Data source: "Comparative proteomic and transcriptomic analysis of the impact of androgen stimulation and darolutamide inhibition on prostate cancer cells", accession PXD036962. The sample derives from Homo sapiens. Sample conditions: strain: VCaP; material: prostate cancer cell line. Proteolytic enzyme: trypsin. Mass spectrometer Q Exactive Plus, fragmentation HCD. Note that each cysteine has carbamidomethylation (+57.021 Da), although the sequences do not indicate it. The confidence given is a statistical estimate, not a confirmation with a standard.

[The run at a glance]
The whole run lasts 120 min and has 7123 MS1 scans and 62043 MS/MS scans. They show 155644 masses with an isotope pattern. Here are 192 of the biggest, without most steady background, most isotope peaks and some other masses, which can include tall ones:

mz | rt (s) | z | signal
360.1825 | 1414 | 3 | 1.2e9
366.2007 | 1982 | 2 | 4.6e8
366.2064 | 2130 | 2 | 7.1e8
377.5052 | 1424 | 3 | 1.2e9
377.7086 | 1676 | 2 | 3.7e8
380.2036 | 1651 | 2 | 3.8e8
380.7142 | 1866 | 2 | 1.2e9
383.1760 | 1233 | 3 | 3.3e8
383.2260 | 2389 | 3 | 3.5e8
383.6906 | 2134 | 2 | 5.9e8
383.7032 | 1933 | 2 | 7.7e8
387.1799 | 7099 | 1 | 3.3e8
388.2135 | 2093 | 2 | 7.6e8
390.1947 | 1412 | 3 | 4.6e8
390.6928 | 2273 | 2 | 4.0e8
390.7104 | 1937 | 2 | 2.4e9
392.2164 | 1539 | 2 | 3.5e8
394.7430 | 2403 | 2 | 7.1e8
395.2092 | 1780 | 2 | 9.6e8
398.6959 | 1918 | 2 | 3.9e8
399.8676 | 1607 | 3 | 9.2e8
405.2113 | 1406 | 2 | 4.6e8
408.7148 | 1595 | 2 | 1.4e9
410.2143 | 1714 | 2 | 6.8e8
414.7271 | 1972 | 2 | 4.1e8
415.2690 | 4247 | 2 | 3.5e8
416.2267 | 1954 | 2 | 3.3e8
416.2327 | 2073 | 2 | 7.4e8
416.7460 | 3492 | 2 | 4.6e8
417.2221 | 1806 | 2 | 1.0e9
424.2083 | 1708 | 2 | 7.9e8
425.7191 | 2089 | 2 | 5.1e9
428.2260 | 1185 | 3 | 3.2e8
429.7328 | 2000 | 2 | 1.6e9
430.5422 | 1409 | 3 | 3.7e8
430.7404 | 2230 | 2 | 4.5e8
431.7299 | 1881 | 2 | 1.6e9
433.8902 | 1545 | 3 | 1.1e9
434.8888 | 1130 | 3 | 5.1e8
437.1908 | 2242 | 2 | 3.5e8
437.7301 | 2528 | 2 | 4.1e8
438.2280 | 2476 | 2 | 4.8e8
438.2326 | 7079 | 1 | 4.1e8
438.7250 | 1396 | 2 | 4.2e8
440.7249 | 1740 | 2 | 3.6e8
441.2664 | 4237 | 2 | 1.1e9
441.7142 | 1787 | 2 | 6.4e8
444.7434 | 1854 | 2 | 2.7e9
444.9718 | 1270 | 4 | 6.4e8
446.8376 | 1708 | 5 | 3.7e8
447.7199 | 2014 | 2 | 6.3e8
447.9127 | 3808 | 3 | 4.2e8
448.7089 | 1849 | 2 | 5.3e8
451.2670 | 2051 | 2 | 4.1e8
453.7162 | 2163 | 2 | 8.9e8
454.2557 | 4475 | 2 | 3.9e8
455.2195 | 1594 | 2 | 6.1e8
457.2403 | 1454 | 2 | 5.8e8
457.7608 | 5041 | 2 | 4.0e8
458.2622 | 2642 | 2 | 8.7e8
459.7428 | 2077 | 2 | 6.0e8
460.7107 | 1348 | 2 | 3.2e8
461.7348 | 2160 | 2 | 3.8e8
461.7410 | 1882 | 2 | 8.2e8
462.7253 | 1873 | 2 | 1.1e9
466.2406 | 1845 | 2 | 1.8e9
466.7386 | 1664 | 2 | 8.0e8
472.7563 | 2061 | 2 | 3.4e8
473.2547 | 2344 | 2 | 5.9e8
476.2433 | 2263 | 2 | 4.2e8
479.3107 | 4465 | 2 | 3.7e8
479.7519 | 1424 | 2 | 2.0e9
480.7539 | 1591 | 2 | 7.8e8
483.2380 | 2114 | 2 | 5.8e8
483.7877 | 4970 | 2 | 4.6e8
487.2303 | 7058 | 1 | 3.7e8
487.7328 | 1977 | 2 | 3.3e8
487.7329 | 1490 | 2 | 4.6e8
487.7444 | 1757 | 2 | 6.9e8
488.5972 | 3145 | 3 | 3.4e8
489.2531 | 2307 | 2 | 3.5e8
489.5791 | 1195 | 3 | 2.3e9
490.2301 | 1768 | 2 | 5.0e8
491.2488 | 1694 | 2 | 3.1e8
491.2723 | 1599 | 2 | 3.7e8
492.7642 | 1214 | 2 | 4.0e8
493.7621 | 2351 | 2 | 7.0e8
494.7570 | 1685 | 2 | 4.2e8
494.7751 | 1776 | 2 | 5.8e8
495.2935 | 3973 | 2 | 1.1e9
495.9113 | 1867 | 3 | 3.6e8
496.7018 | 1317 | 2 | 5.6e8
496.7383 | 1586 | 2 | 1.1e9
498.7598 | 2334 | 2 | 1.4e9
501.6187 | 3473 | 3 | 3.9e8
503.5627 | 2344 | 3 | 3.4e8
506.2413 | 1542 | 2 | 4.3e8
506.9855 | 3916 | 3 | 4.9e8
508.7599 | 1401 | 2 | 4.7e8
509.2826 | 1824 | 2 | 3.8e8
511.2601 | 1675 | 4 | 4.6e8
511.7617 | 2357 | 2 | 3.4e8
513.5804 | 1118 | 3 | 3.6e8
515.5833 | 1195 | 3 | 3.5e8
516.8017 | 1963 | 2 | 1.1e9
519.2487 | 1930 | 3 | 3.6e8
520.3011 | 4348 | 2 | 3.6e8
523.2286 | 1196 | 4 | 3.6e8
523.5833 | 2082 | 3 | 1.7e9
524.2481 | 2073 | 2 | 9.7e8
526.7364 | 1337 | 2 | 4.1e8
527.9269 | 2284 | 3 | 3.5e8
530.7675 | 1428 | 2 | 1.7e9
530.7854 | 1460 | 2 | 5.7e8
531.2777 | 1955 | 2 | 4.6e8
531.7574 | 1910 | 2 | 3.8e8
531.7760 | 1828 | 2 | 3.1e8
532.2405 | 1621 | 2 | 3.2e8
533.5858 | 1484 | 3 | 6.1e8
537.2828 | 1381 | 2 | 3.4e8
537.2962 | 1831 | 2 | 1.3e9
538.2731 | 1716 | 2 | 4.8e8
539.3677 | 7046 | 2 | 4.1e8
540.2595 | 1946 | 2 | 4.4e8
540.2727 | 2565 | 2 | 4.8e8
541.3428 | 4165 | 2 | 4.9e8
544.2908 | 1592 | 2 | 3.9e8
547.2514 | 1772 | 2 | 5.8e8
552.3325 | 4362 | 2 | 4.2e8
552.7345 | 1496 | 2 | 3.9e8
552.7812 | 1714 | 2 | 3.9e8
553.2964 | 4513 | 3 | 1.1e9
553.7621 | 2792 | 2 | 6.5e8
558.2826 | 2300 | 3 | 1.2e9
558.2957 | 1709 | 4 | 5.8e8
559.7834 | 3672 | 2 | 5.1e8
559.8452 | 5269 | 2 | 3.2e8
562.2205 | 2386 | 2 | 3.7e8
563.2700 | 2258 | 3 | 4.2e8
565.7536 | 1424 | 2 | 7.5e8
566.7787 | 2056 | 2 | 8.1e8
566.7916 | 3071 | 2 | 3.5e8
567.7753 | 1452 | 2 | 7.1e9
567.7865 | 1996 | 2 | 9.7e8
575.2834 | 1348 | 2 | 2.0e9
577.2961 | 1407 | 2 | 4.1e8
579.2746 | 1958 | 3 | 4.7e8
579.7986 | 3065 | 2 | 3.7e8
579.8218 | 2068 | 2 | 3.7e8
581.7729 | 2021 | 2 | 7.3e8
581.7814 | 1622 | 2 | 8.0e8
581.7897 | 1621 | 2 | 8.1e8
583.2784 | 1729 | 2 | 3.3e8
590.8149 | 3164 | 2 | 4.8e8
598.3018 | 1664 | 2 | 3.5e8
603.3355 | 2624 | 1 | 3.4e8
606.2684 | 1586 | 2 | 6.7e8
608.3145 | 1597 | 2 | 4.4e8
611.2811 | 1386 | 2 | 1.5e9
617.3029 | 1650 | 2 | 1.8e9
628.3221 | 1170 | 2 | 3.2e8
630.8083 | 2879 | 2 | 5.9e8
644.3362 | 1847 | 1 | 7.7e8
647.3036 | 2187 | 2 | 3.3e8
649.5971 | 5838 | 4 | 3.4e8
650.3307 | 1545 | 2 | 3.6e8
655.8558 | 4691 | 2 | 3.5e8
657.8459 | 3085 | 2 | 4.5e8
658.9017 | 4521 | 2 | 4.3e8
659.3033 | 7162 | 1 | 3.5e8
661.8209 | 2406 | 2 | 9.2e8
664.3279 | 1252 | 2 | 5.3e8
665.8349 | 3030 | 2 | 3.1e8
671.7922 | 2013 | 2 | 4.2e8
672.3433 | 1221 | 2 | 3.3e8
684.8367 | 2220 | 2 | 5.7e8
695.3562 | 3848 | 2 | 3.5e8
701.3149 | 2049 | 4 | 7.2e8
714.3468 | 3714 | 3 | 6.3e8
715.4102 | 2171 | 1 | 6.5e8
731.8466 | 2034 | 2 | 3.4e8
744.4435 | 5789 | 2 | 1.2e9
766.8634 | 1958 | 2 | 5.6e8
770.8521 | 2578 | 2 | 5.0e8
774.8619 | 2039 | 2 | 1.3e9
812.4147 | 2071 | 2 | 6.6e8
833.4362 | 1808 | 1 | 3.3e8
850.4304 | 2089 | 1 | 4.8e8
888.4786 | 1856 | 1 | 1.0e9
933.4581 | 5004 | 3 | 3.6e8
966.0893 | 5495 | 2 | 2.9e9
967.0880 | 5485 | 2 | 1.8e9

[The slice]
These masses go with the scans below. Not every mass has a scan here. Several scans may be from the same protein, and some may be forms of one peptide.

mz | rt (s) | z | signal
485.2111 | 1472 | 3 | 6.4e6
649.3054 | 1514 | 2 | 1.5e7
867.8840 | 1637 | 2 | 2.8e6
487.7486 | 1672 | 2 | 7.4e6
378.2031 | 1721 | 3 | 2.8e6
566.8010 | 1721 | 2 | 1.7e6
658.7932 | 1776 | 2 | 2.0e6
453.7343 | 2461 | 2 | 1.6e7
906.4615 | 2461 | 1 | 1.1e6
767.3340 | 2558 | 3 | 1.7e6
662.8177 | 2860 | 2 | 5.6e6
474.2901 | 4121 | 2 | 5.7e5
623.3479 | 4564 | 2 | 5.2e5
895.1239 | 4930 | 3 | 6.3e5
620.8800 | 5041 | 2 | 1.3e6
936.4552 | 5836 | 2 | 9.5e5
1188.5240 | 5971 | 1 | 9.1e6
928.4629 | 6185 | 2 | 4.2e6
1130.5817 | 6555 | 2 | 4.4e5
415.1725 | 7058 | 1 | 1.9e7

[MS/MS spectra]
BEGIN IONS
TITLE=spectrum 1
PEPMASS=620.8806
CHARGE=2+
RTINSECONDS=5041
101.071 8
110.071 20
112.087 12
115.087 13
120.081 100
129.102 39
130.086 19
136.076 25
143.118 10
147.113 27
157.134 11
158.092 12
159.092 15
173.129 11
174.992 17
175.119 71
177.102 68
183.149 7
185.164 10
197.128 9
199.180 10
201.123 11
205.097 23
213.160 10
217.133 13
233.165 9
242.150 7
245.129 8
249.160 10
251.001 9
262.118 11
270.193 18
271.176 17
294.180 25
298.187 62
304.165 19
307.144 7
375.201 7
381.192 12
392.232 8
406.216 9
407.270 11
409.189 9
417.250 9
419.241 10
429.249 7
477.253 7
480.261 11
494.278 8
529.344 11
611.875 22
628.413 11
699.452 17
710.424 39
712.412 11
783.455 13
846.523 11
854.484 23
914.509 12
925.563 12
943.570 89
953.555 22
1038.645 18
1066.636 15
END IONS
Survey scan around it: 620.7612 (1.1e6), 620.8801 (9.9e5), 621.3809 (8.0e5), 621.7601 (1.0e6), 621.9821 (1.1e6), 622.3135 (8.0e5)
Likeliest peptide: (fo)-IRPFAVAAVLR (65%)
Source protein: Phenylalanine--tRNA ligase beta subunit (FARSB, Q9NSD9), if the peptide is right
Peaks accounted for:
m/z 120.081: Imm-F
m/z 943.570: y9
m/z 175.119: y1
m/z 298.187: b2
m/z 854.484: b8
m/z 611.875: prec-H2O²⁺
m/z 953.555: b9
m/z 270.193: a2
m/z 1038.645: a10
m/z 699.452: y7
m/z 271.176: y2-NH3
m/z 1066.636: b10
m/z 783.455: b7
m/z 217.133: int(PF-CO)
m/z 925.563: a9
m/z 112.087: Imm-R-NH3
m/z 158.092: y1-NH3
m/z 628.413: y6
m/z 712.412: b6
m/z 529.344: y5
m/z 846.523: y8
m/z 185.164: int(VL-CO)
m/z 213.160: int(VL)
m/z 245.129: int(PF)
m/z 392.232: b7²⁺
m/z 242.150: int(AVA)

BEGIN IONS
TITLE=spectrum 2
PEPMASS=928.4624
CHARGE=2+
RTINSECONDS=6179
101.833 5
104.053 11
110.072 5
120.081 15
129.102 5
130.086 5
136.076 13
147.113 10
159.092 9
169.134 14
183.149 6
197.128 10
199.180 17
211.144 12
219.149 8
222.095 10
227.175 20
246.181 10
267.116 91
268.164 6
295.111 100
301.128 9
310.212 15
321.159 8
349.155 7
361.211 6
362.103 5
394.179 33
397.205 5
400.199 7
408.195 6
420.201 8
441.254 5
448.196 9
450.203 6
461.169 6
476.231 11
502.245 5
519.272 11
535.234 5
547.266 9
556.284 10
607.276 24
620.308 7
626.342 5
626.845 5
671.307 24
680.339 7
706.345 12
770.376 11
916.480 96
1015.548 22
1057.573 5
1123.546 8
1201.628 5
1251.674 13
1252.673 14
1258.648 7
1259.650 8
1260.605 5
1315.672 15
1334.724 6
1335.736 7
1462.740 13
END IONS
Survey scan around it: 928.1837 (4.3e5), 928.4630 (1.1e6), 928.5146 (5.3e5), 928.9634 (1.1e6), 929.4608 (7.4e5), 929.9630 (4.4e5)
Likeliest peptide: MYVFGGWVPLVMDDVK (99%)
Source protein: Host cell factor 1 (HCFC1, P51610)
Peaks accounted for:
m/z 295.111: b2
m/z 916.480: y8
m/z 267.116: a2
m/z 394.179: b3
m/z 607.276: y5
m/z 671.307: int(PLVMDD)
m/z 1015.548: y9
m/z 120.081: Imm-F
m/z 310.212: int(VPL)
m/z 1315.672: y12
m/z 169.134: int(VP-CO)
m/z 136.076: Imm-Y
m/z 1462.740: y13
m/z 706.345: y6
m/z 211.144: int(PL)
m/z 476.231: y4
m/z 104.053: Imm-M
m/z 556.284: int(PLVMD)
m/z 147.113: y1
m/z 197.128: int(VP)
m/z 246.181: y2
m/z 301.128: int(GGW)
m/z 448.196: int(FGGW)
m/z 159.092: Imm-W
m/z 1259.650: y11 iso1
m/z 1258.648: y11
m/z 400.199: int(GGWV)
m/z 183.149: int(PL-CO)
m/z 461.169: int(VMDD)
m/z 361.211: y3
m/z 129.102: y1-H2O
m/z 1201.628: y10
m/z 441.254: int(PLVM)
m/z 130.086: y1-NH3
m/z 362.103: int(MDD)

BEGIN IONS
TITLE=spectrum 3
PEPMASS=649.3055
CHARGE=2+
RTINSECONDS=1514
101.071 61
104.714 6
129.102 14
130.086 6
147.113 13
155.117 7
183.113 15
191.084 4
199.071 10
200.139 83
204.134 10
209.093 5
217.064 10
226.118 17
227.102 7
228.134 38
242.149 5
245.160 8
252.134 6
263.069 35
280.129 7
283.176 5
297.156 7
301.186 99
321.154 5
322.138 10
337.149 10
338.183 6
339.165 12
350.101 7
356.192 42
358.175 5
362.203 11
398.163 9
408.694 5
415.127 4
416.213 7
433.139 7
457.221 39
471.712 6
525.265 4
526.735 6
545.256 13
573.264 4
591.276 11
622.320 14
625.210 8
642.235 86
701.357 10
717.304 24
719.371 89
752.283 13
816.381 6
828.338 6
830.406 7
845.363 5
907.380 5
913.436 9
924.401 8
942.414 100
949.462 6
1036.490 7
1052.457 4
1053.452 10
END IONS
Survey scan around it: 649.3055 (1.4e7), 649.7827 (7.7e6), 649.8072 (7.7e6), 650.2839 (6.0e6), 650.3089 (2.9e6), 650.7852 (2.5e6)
Likeliest peptide: NLQPQGDEDPGK (99%)
Source protein: TBC1 domain family member 9B (TBC1D9B, Q66K14)
Peaks accounted for:
m/z 942.414: y9
m/z 301.186: y3
m/z 642.235: int(PQGDED)
m/z 200.139: a2
m/z 101.071: Imm-Q
m/z 356.192: b3
m/z 228.134: b2
m/z 717.304: y7
m/z 226.118: int(QP)
m/z 129.102: y1-H2O
m/z 147.113: y1
m/z 545.256: y5
m/z 339.165: b3-NH3
m/z 204.134: y2
m/z 1053.452: y10-NH3
m/z 398.163: int(PQGD)
m/z 924.401: y9-H2O
m/z 416.213: y4
m/z 828.338: y8-NH3
m/z 338.183: b3-H2O
m/z 526.735: y10-H2O²⁺
m/z 471.712: y9²⁺
m/z 130.086: y1-NH3
m/z 845.363: y8
m/z 283.176: y3-H2O
m/z 242.149: int(LQ)
m/z 1052.457: y10-H2O
Looks chimeric with: M(ox)DSTEPPYSQK [z=2] - b2 263.069, b3 350.101, y3 362.203, y4 525.265, y5 622.320, y6 719.371, y8 949.462, y9 1036.490

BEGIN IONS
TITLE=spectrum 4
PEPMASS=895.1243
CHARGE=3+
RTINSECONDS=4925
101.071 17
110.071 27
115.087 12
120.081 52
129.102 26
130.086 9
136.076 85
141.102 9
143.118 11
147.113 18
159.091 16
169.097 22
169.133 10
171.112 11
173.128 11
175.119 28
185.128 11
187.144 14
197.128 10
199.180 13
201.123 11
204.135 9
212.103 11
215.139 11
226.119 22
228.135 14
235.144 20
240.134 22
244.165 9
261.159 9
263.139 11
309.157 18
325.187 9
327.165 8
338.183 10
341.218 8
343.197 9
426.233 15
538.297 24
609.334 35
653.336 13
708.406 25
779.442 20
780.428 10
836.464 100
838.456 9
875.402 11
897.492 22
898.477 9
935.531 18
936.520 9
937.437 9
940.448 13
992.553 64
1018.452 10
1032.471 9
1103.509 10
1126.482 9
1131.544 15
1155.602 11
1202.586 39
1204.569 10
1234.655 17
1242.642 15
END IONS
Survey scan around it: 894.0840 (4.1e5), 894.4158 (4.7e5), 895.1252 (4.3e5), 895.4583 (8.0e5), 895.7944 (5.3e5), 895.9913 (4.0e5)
Likeliest peptide: VYTADPYHALAPAASYGVGAVASLYR (99%)
Source protein: RNA binding protein fox-1 homolog 2 (RBFOX2, O43251)
Peaks accounted for:
m/z 836.464: y8
m/z 136.076: Imm-Y
m/z 992.553: y10
m/z 1202.586: b11
m/z 609.334: y5
m/z 175.119: y1
m/z 110.071: Imm-H
m/z 708.406: y6
m/z 538.297: y4
m/z 240.134: int(APA)
m/z 169.097: int(AP)
m/z 235.144: a2
m/z 779.442: y7
m/z 935.531: y9
m/z 1242.642: y12
m/z 1131.544: b10
m/z 228.135: int(VGA)
m/z 653.336: int(PYHALA)
m/z 1155.602: y11
m/z 171.112: int(AV)
m/z 185.128: int(AL)
m/z 143.118: int(AV-CO)
m/z 263.139: b2
m/z 201.123: int(SL)
m/z 173.128: int(SL-CO)
m/z 1018.452: b9
m/z 338.183: y2
m/z 141.102: int(AP-CO)
m/z 327.165: int(PAAS)

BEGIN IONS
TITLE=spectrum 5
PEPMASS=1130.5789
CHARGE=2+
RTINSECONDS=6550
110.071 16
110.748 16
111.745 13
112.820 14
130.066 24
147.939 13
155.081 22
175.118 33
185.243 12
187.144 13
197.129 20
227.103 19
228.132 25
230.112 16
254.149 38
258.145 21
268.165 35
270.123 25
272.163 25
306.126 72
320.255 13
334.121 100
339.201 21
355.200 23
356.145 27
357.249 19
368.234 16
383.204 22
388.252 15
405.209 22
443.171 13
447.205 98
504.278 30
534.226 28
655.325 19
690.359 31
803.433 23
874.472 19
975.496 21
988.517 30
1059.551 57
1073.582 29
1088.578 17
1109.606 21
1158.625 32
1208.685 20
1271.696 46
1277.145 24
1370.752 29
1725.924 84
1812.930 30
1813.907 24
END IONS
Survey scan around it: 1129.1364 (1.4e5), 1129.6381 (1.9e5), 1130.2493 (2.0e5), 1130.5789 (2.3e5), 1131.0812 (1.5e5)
Likeliest peptide: M(ox)WLSPEEVLVANALWVTER isolated at M+1 (99%)
Source protein: TBC1 domain family member 9B (TBC1D9B, Q66K14)
Peaks accounted for:
m/z 334.121: b2
m/z 447.205: b3
m/z 1725.924: y15
m/z 306.126: a2
m/z 1059.551: y9
m/z 1271.696: y11
m/z 175.118: y1
m/z 1158.625: y10
m/z 690.359: y5
m/z 1812.930: y16
m/z 988.517: y8
m/z 504.278: y4
m/z 1370.752: y12
m/z 356.145: int(PEE)
m/z 270.123: b2-CH4SO
m/z 803.433: y6
m/z 405.209: y3
m/z 383.204: b3-CH4SO
m/z 227.103: int(PE)
m/z 874.472: y7

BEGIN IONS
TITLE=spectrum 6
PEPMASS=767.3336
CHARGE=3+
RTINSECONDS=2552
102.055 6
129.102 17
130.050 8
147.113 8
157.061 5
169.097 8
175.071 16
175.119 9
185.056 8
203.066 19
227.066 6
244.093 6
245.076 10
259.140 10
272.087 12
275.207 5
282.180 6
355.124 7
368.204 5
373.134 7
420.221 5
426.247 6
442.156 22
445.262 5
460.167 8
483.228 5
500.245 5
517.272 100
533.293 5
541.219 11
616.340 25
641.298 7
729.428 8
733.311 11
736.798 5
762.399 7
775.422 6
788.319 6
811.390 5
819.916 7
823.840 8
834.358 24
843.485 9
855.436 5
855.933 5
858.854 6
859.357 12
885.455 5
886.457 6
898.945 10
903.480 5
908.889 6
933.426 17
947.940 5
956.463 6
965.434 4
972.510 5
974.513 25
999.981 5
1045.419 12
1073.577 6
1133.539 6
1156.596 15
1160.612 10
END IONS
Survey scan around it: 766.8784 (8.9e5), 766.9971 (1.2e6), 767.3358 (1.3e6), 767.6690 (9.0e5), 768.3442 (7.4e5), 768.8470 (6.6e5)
Likeliest peptide: EDSGQYAAYISN(deam)AM(ox)GAAYSSAR (25%) / EDSGQ(deam)YAAYISNAM(ox)GAAYSSAR (5%)
Source protein: Obscurin (OBSCN, Q5VST9), if the peptide is right
Peaks accounted for (best match):
m/z 245.076: b2
m/z 175.119: y1
m/z 227.066: b2-H2O
m/z 102.055: a1
m/z 420.221: y4

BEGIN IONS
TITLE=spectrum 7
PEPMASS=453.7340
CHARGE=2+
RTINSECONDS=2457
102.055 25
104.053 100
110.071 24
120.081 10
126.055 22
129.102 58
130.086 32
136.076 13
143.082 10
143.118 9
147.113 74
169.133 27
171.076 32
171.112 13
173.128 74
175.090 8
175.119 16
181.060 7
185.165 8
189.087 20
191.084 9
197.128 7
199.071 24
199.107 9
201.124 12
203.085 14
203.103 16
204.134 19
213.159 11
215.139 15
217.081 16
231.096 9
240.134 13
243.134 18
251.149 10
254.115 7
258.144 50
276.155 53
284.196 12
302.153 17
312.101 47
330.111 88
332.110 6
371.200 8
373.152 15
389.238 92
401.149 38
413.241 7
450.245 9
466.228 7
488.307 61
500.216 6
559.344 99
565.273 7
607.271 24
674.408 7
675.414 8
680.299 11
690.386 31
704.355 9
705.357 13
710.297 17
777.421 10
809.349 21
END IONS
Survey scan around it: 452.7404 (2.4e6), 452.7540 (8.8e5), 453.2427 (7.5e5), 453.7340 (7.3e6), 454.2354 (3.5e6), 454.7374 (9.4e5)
Likeliest peptide: ESMAVLEK (99%)
Source protein: Calcium-binding protein 39 (CAB39, Q9Y376)
Peaks accounted for:
m/z 104.053: Imm-M
m/z 559.344: y5
m/z 389.238: y3
m/z 330.111: b3-H2O
m/z 147.113: y1
m/z 488.307: y4
m/z 129.102: y1-H2O
m/z 276.155: y2
m/z 258.144: y2-H2O
m/z 401.149: b4-H2O
m/z 130.086: y1-NH3
m/z 690.386: y6
m/z 102.055: a1
m/z 199.071: b2-H2O
m/z 189.087: a2
m/z 243.134: int(LE)
m/z 302.153: int(MAV)
m/z 217.081: b2
m/z 215.139: int(LE-CO)
m/z 203.085: int(MA)
m/z 171.112: int(AV)
m/z 284.196: int(AVL)
m/z 213.159: int(VL)
m/z 777.421: y7
m/z 143.118: int(AV-CO)
m/z 185.165: int(VL-CO)
m/z 175.090: int(MA-CO)
m/z 413.241: int(AVLE)
m/z 500.216: b5-H2O

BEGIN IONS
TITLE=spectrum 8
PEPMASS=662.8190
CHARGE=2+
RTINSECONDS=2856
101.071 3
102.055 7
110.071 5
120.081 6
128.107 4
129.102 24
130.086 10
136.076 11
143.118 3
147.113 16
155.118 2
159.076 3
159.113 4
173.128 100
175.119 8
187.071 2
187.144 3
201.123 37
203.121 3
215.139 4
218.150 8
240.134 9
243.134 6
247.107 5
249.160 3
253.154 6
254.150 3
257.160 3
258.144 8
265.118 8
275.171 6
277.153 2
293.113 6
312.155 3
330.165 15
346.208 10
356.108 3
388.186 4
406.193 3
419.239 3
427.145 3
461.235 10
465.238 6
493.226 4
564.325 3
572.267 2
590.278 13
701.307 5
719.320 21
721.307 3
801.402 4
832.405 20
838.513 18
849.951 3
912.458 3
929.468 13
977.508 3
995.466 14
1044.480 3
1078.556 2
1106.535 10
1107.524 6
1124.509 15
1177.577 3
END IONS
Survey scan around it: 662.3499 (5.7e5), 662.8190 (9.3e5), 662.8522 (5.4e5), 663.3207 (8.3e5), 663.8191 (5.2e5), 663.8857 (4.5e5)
Likeliest peptide: SIEYLEEDAQK (99%)
Source protein: E1A-binding protein p400 (EP400, Q96L91)
Peaks accounted for:
m/z 173.128: a2
m/z 201.123: b2
m/z 129.102: y1-H2O
m/z 719.320: y6
m/z 832.405: y7
m/z 147.113: y1
m/z 330.165: b3
m/z 1124.509: y9
m/z 995.466: y8
m/z 590.278: y5
m/z 136.076: Imm-Y
m/z 130.086: y1-NH3
m/z 346.208: y3
m/z 461.235: y4
m/z 258.144: y2-NH3
m/z 265.118: int(EY-CO)
m/z 102.055: Imm-E
m/z 275.171: y2
m/z 243.134: int(IE)
m/z 293.113: int(EY)
m/z 701.307: y6-H2O
m/z 493.226: b4
m/z 215.139: int(IE-CO)
m/z 159.076: int(DA-CO)
m/z 312.155: b3-H2O
m/z 257.160: y2-H2O
m/z 101.071: Imm-Q
m/z 249.160: int(YL-CO)
m/z 187.071: int(DA)
m/z 277.153: int(YL)
m/z 572.267: y5-H2O

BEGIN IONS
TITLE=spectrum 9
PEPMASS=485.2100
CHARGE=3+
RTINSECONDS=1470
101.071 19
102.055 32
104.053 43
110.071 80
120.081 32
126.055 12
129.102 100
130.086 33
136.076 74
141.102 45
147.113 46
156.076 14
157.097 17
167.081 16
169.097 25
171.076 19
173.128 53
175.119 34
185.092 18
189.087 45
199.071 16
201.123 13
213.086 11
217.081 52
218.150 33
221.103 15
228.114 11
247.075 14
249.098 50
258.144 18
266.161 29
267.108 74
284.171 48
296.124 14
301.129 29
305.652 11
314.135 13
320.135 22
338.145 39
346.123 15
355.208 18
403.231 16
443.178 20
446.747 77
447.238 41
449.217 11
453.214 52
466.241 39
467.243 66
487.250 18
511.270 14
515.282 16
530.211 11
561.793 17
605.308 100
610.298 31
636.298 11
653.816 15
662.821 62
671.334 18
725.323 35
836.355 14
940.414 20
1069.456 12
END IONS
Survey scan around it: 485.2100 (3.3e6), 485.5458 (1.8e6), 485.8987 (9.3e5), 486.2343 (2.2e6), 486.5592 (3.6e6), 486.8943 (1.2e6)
Likeliest peptide: APSEESQDYYHK (90%)
Source protein: E1A-binding protein p400 (EP400, Q96L91)
Peaks accounted for:
m/z 129.102: y1-H2O
m/z 110.071: Imm-H
m/z 136.076: Imm-Y
m/z 284.171: y2
m/z 147.113: y1
m/z 141.102: a2
m/z 447.238: y3
m/z 725.323: y5
m/z 130.086: y1-NH3
m/z 102.055: Imm-E
m/z 610.298: y4
m/z 266.161: y2-H2O
m/z 169.097: b2
m/z 940.414: y7
m/z 443.178: int(PSEE)
m/z 101.071: Imm-Q
m/z 346.123: int(SEE)
m/z 296.124: int(PSE-H2O)
m/z 836.355: y6-NH3
m/z 314.135: int(PSE)
m/z 1069.456: y8
m/z 530.211: int(PSEES)
m/z 305.652: y4²⁺

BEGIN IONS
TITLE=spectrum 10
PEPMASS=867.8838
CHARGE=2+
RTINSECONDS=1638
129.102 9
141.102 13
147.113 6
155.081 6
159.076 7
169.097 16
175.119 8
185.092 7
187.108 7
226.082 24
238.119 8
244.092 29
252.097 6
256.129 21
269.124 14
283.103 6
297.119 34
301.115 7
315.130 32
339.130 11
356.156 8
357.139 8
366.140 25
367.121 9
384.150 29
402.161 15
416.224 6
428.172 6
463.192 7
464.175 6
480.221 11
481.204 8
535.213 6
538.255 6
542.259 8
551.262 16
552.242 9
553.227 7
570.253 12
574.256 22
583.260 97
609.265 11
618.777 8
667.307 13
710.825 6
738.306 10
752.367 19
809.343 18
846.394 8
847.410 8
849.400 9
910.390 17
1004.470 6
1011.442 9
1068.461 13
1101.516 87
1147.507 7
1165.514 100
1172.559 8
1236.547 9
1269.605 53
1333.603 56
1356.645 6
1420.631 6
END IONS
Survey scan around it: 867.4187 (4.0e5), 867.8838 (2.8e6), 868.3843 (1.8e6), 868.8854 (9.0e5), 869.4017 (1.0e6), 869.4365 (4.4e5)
Likeliest peptide: ENASPAPGTTAEEAM(ox)SR (99%)
Source protein: Large proline-rich protein BAG6 (BAG6, P46379)
Peaks accounted for:
m/z 1165.514: y11
m/z 583.260: y11²⁺
m/z 1101.516: y11-CH4SO
m/z 1333.603: y13
m/z 1269.605: y13-CH4SO
m/z 297.119: b3-H2O
m/z 315.130: b3
m/z 384.150: b4-H2O
m/z 244.092: b2
m/z 226.082: b2-H2O
m/z 574.256: y11-H2O²⁺
m/z 256.129: int(ASP)
m/z 809.343: y7
m/z 910.390: y8
m/z 551.262: y11-CH4SO²⁺
m/z 169.097: int(PA)
m/z 402.161: b4
m/z 667.307: b7
m/z 1068.461: y10
m/z 141.102: int(PA-CO)
m/z 570.253: b6
m/z 480.221: y4
m/z 609.265: y5
m/z 738.306: y6
m/z 1236.547: y12
m/z 552.242: b6-H2O
m/z 1011.442: y9
m/z 175.119: y1
m/z 618.777: y12²⁺
m/z 542.259: a6
m/z 846.394: y8-CH4SO
m/z 481.204: b5-H2O
m/z 238.119: int(ASP-H2O)
m/z 1172.559: y12-CH4SO
m/z 463.192: y4-NH3
m/z 1147.507: y11-H2O
m/z 553.227: b6-NH3
m/z 159.076: int(AS)
m/z 185.092: int(SP)
m/z 1420.631: y14
m/z 1356.645: y14-CH4SO
m/z 155.081: int(PG)
m/z 710.825: y14²⁺
m/z 416.224: y4-CH4SO
m/z 1004.470: y10-CH4SO

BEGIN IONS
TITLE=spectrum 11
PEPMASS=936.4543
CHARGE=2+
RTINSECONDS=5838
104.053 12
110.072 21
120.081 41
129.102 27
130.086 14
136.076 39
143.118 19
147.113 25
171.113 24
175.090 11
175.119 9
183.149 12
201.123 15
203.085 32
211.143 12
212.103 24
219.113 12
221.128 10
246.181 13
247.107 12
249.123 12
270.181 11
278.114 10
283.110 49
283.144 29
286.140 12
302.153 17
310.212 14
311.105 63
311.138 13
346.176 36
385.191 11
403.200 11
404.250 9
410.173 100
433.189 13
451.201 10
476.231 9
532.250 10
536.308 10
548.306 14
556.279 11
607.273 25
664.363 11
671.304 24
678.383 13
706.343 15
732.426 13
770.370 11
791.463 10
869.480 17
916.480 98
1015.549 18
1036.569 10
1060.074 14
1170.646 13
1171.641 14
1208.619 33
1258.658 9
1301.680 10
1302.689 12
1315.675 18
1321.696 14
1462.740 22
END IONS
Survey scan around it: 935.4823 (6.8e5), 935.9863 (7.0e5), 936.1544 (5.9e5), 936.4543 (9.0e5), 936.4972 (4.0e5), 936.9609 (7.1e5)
Relative to scan 2, the neutral mass is about 15.98 Da heavier. Recurring here: that scan's y4, y5, y6, y8, y9, y11, y12 and y13. Moved by the same mass: scan 2's b3 to 410.173.
Likeliest peptide: M(ox)YVFGGWVPLVMDDVK (99%)
Source protein: Host cell factor 1 (HCFC1, P51610)
Peaks accounted for:
m/z 410.173: b3
m/z 916.480: y8
m/z 311.105: b2
m/z 283.110: a2
m/z 120.081: Imm-F
m/z 136.076: Imm-Y
m/z 346.176: b3-CH4SO
m/z 129.102: y1-H2O
m/z 607.273: y5
m/z 147.113: y1
m/z 671.304: int(PLVMDD)
m/z 1462.740: y13
m/z 1315.675: y12
m/z 1015.549: y9
m/z 706.343: y6
m/z 130.086: y1-NH3
m/z 310.212: int(VPL)
m/z 246.181: y2
m/z 211.143: int(PL)
m/z 247.107: b2-CH4SO
m/z 104.053: Imm-M
m/z 183.149: int(PL-CO)
m/z 556.279: int(PLVMD)
m/z 476.231: y4
m/z 1258.658: y11

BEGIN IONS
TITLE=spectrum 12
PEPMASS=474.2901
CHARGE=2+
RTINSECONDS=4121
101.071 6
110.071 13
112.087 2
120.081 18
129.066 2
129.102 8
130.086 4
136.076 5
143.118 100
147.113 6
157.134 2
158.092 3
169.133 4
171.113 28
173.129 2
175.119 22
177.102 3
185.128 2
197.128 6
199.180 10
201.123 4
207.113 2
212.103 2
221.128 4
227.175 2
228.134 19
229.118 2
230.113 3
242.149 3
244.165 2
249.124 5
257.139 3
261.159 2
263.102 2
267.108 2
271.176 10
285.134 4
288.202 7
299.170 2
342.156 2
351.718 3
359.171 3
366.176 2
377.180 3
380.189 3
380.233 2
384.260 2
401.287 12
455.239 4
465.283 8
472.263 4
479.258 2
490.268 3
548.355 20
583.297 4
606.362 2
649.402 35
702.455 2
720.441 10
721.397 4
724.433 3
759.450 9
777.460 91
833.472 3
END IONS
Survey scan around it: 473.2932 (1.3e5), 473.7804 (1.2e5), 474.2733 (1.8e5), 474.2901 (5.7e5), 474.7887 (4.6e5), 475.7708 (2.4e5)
Likeliest peptide: GLGATFILR (99%)
Source protein: Large ribosomal subunit protein bL19m (MRPL19, P49406)
Peaks accounted for:
m/z 143.118: a2
m/z 777.460: y7
m/z 649.402: y5
m/z 171.113: b2
m/z 175.119: y1
m/z 548.355: y4
m/z 228.134: b3
m/z 120.081: Imm-F
m/z 401.287: y3
m/z 271.176: y2-NH3
m/z 199.180: int(IL-CO)
m/z 720.441: y6
m/z 759.450: y7-H2O
m/z 465.283: prec-H2O²⁺
m/z 288.202: y2
m/z 101.071: int(GA-CO)
m/z 249.124: int(TF)
m/z 221.128: int(TF-CO)
m/z 377.180: int(GATF)
m/z 230.113: int(GAT)
m/z 242.149: int(LGA)
m/z 158.092: y1-NH3
m/z 351.718: y6-H2O²⁺
m/z 227.175: int(IL)
m/z 129.066: int(GA)
m/z 261.159: int(FI)
m/z 212.103: int(GAT-H2O)
m/z 380.233: y7-H2O²⁺
m/z 384.260: y3-NH3
m/z 299.170: b4
m/z 112.087: Imm-R-NH3
Looks chimeric with: HFGLQILEHVVK [z=3] - y1 147.113, b2 285.134, b3 342.156, b4 455.239, b5 583.297, y6 724.433

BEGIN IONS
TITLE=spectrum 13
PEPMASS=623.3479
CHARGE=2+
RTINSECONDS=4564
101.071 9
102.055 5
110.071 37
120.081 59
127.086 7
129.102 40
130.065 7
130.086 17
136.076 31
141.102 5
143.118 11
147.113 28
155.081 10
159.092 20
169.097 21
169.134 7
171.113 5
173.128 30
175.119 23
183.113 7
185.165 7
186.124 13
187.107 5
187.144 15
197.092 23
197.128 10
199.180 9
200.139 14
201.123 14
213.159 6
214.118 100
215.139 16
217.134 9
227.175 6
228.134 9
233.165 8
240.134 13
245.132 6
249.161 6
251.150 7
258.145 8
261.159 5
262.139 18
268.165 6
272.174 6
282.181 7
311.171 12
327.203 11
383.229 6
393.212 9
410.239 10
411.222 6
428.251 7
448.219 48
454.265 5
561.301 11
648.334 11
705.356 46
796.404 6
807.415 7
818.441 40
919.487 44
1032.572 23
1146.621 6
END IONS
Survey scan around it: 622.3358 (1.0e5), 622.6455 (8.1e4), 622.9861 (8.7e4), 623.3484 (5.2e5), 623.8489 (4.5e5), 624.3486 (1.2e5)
Likeliest peptide: VNLTLGSIWDK (99%)
Source protein: Isoform 2 of Neutral alpha-glucosidase AB (GANAB, Q14697-2)
Peaks accounted for:
m/z 214.118: b2
m/z 448.219: y3
m/z 705.356: y6
m/z 919.487: y8
m/z 818.441: y7
m/z 129.102: y1-H2O
m/z 173.128: int(SI-CO)
m/z 147.113: y1
m/z 1032.572: y9
m/z 197.092: b2-NH3
m/z 159.092: Imm-W
m/z 262.139: y2
m/z 130.086: y1-NH3
m/z 215.139: int(LT)
m/z 187.144: int(LT-CO)
m/z 201.123: int(SI)
m/z 200.139: int(NL-CO)
m/z 186.124: a2
m/z 240.134: int(LGS-H2O)
m/z 648.334: y5
m/z 327.203: b3
m/z 143.118: int(LG-CO)
m/z 561.301: y4
m/z 197.128: int(LT-H2O)
m/z 410.239: b4-H2O
m/z 228.134: int(NL)
m/z 258.145: int(LGS)
m/z 183.113: int(SI-H2O)
m/z 428.251: b4
m/z 411.222: b4-NH3
m/z 1146.621: y10
m/z 171.113: int(LG)

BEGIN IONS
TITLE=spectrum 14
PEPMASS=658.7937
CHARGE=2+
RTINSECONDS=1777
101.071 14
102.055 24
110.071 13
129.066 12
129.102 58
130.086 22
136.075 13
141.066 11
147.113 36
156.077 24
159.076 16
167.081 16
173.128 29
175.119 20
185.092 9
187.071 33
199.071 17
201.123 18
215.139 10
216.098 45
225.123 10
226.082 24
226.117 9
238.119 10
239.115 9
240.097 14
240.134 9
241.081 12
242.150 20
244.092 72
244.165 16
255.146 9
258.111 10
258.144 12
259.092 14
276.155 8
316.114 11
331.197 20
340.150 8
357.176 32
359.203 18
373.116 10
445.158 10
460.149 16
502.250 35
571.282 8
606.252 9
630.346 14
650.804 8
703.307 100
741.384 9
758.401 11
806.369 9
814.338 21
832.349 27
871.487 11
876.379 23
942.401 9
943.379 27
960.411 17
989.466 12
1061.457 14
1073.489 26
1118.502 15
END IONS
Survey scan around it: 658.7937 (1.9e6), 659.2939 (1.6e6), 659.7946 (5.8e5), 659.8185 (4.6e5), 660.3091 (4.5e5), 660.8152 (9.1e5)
Likeliest peptide: NELQEPCDSPK (99%)
Source protein: Pre-mRNA cleavage complex 2 protein Pcf11 (PCF11, O94913)
Peaks accounted for:
m/z 703.307: y6
m/z 244.092: b2
m/z 129.102: y1-H2O
m/z 216.098: a2
m/z 147.113: y1
m/z 357.176: b3
m/z 943.379: y8-NH3
m/z 832.349: y7
m/z 1073.489: y9
m/z 102.055: Imm-E
m/z 226.082: b2-H2O
m/z 130.086: y1-NH3
m/z 814.338: y7-H2O
m/z 331.197: y3
m/z 242.150: int(LQ)
m/z 960.411: y8
m/z 244.165: y2
m/z 460.149: int(PCDS)
m/z 167.081: int(SP-H2O)
m/z 101.071: Imm-Q
m/z 373.116: int(PCD)
m/z 942.401: y8-H2O
m/z 606.252: y5
m/z 185.092: int(SP)
m/z 340.150: b3-NH3

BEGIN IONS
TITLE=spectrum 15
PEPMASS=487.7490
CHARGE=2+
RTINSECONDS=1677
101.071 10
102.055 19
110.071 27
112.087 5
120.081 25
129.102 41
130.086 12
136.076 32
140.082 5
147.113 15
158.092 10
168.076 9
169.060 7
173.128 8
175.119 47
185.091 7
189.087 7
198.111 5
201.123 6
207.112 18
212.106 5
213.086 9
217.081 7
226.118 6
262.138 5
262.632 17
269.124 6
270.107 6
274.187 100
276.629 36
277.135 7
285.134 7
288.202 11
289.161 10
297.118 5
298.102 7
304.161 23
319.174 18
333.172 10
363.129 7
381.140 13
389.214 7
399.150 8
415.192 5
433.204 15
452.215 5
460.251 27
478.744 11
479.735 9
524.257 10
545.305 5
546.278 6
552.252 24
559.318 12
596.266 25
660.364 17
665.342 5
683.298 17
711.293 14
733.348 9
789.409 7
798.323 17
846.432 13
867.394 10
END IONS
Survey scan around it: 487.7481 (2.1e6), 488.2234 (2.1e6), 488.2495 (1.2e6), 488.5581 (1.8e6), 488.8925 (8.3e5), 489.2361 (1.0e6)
Likeliest peptide: QGETVADVR (99%)
Source protein: DNA mismatch repair protein Mlh1 (MLH1, P40692)
Peaks accounted for:
m/z 274.187: y2
m/z 175.119: y1
m/z 460.251: y4
m/z 102.055: Imm-E
m/z 683.298: b7-H2O
m/z 660.364: y6
m/z 846.432: y8
m/z 559.318: y5
m/z 478.744: prec-H2O²⁺
m/z 158.092: a2
m/z 101.071: a1
m/z 168.076: b2-H2O
m/z 399.150: b4-NH3
m/z 169.060: b2-NH3
m/z 298.102: b3-NH3
m/z 789.409: y7
m/z 389.214: y3
m/z 112.087: Imm-R-NH3
m/z 297.118: b3-H2O
Looks chimeric with: HREELSDYEER [z=3] - y2 304.161, y3 433.204, b4 552.252, y4 596.266, y5 711.293, y6 798.323, b7 867.394

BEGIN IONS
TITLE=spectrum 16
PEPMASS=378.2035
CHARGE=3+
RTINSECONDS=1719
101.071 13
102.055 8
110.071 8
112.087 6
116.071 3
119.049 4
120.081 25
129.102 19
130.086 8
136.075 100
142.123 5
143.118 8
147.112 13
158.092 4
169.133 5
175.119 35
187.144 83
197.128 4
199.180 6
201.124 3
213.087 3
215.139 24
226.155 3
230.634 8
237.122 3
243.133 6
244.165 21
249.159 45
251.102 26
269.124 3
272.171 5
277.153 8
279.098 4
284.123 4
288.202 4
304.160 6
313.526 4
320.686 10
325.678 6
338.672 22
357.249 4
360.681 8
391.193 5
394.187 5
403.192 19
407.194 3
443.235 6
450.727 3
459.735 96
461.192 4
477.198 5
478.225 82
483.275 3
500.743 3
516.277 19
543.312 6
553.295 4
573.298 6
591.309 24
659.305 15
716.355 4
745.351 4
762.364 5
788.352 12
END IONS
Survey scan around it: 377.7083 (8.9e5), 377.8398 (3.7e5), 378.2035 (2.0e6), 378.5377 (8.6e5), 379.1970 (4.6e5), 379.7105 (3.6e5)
Likeliest peptide: TLLESERER (99%)
Source protein: Ribonuclease H2 subunit A (RNASEH2A, O75792)
Peaks accounted for:
m/z 459.735: y7²⁺
m/z 187.144: a2
m/z 175.119: y1
m/z 215.139: b2
m/z 338.672: y5²⁺
m/z 403.192: y6²⁺
m/z 516.277: y8²⁺
m/z 659.305: y5-NH3
m/z 788.352: y6-NH3
m/z 102.055: Imm-E
m/z 230.634: y3²⁺
m/z 112.087: Imm-R-NH3
m/z 304.160: y2
m/z 443.235: y3-NH3
m/z 394.187: y6-H2O²⁺
m/z 197.128: b2-H2O
m/z 158.092: y1-NH3
m/z 450.727: y7-H2O²⁺

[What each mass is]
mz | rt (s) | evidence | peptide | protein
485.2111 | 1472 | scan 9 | APSEESQDYYHK | EP400
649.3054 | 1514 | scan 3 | NLQPQGDEDPGK | TBC1D9B
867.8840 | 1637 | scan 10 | ENASPAPGTTAEEAM(ox)SR | BAG6
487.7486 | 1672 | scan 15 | QGETVADVR | MLH1
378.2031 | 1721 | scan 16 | TLLESERER | RNASEH2A
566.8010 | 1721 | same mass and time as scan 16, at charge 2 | TLLESERER | RNASEH2A
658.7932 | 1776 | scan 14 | NELQEPCDSPK | PCF11
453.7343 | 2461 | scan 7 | ESMAVLEK | CAB39
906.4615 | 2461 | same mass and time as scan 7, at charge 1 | ESMAVLEK | CAB39
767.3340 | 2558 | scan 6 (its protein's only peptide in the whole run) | EDSGQYAAYISN(deam)AM(ox)GAAYSSAR (only a guess) | OBSCN, if the peptide is right (rests on one peptide)
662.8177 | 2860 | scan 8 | SIEYLEEDAQK | EP400
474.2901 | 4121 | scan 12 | GLGATFILR | MRPL19
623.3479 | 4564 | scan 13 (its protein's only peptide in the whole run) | VNLTLGSIWDK | GANAB (rests on one peptide)
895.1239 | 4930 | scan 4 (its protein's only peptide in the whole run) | VYTADPYHALAPAASYGVGAVASLYR | RBFOX2 (rests on one peptide)
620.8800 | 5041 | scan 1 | (fo)-IRPFAVAAVLR (uncertain) | FARSB, if the peptide is right
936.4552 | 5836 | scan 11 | M(ox)YVFGGWVPLVMDDVK | HCFC1
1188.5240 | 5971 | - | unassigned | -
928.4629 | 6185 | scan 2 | MYVFGGWVPLVMDDVK | HCFC1
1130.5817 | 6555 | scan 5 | M(ox)WLSPEEVLVANALWVTER isolated at M+1 | TBC1D9B
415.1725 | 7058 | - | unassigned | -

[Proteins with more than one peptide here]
- Scans 3 and 5: 2 peptides of TBC1 domain family member 9B (TBC1D9B, Q66K14). These scans cover residues 1-19 and 125-136 of its 1250 residues.
- Scans 8 and 9: 2 peptides of E1A-binding protein p400 (EP400, Q96L91). These scans cover residues 1280-1291 and 2109-2119 of its 3159 residues.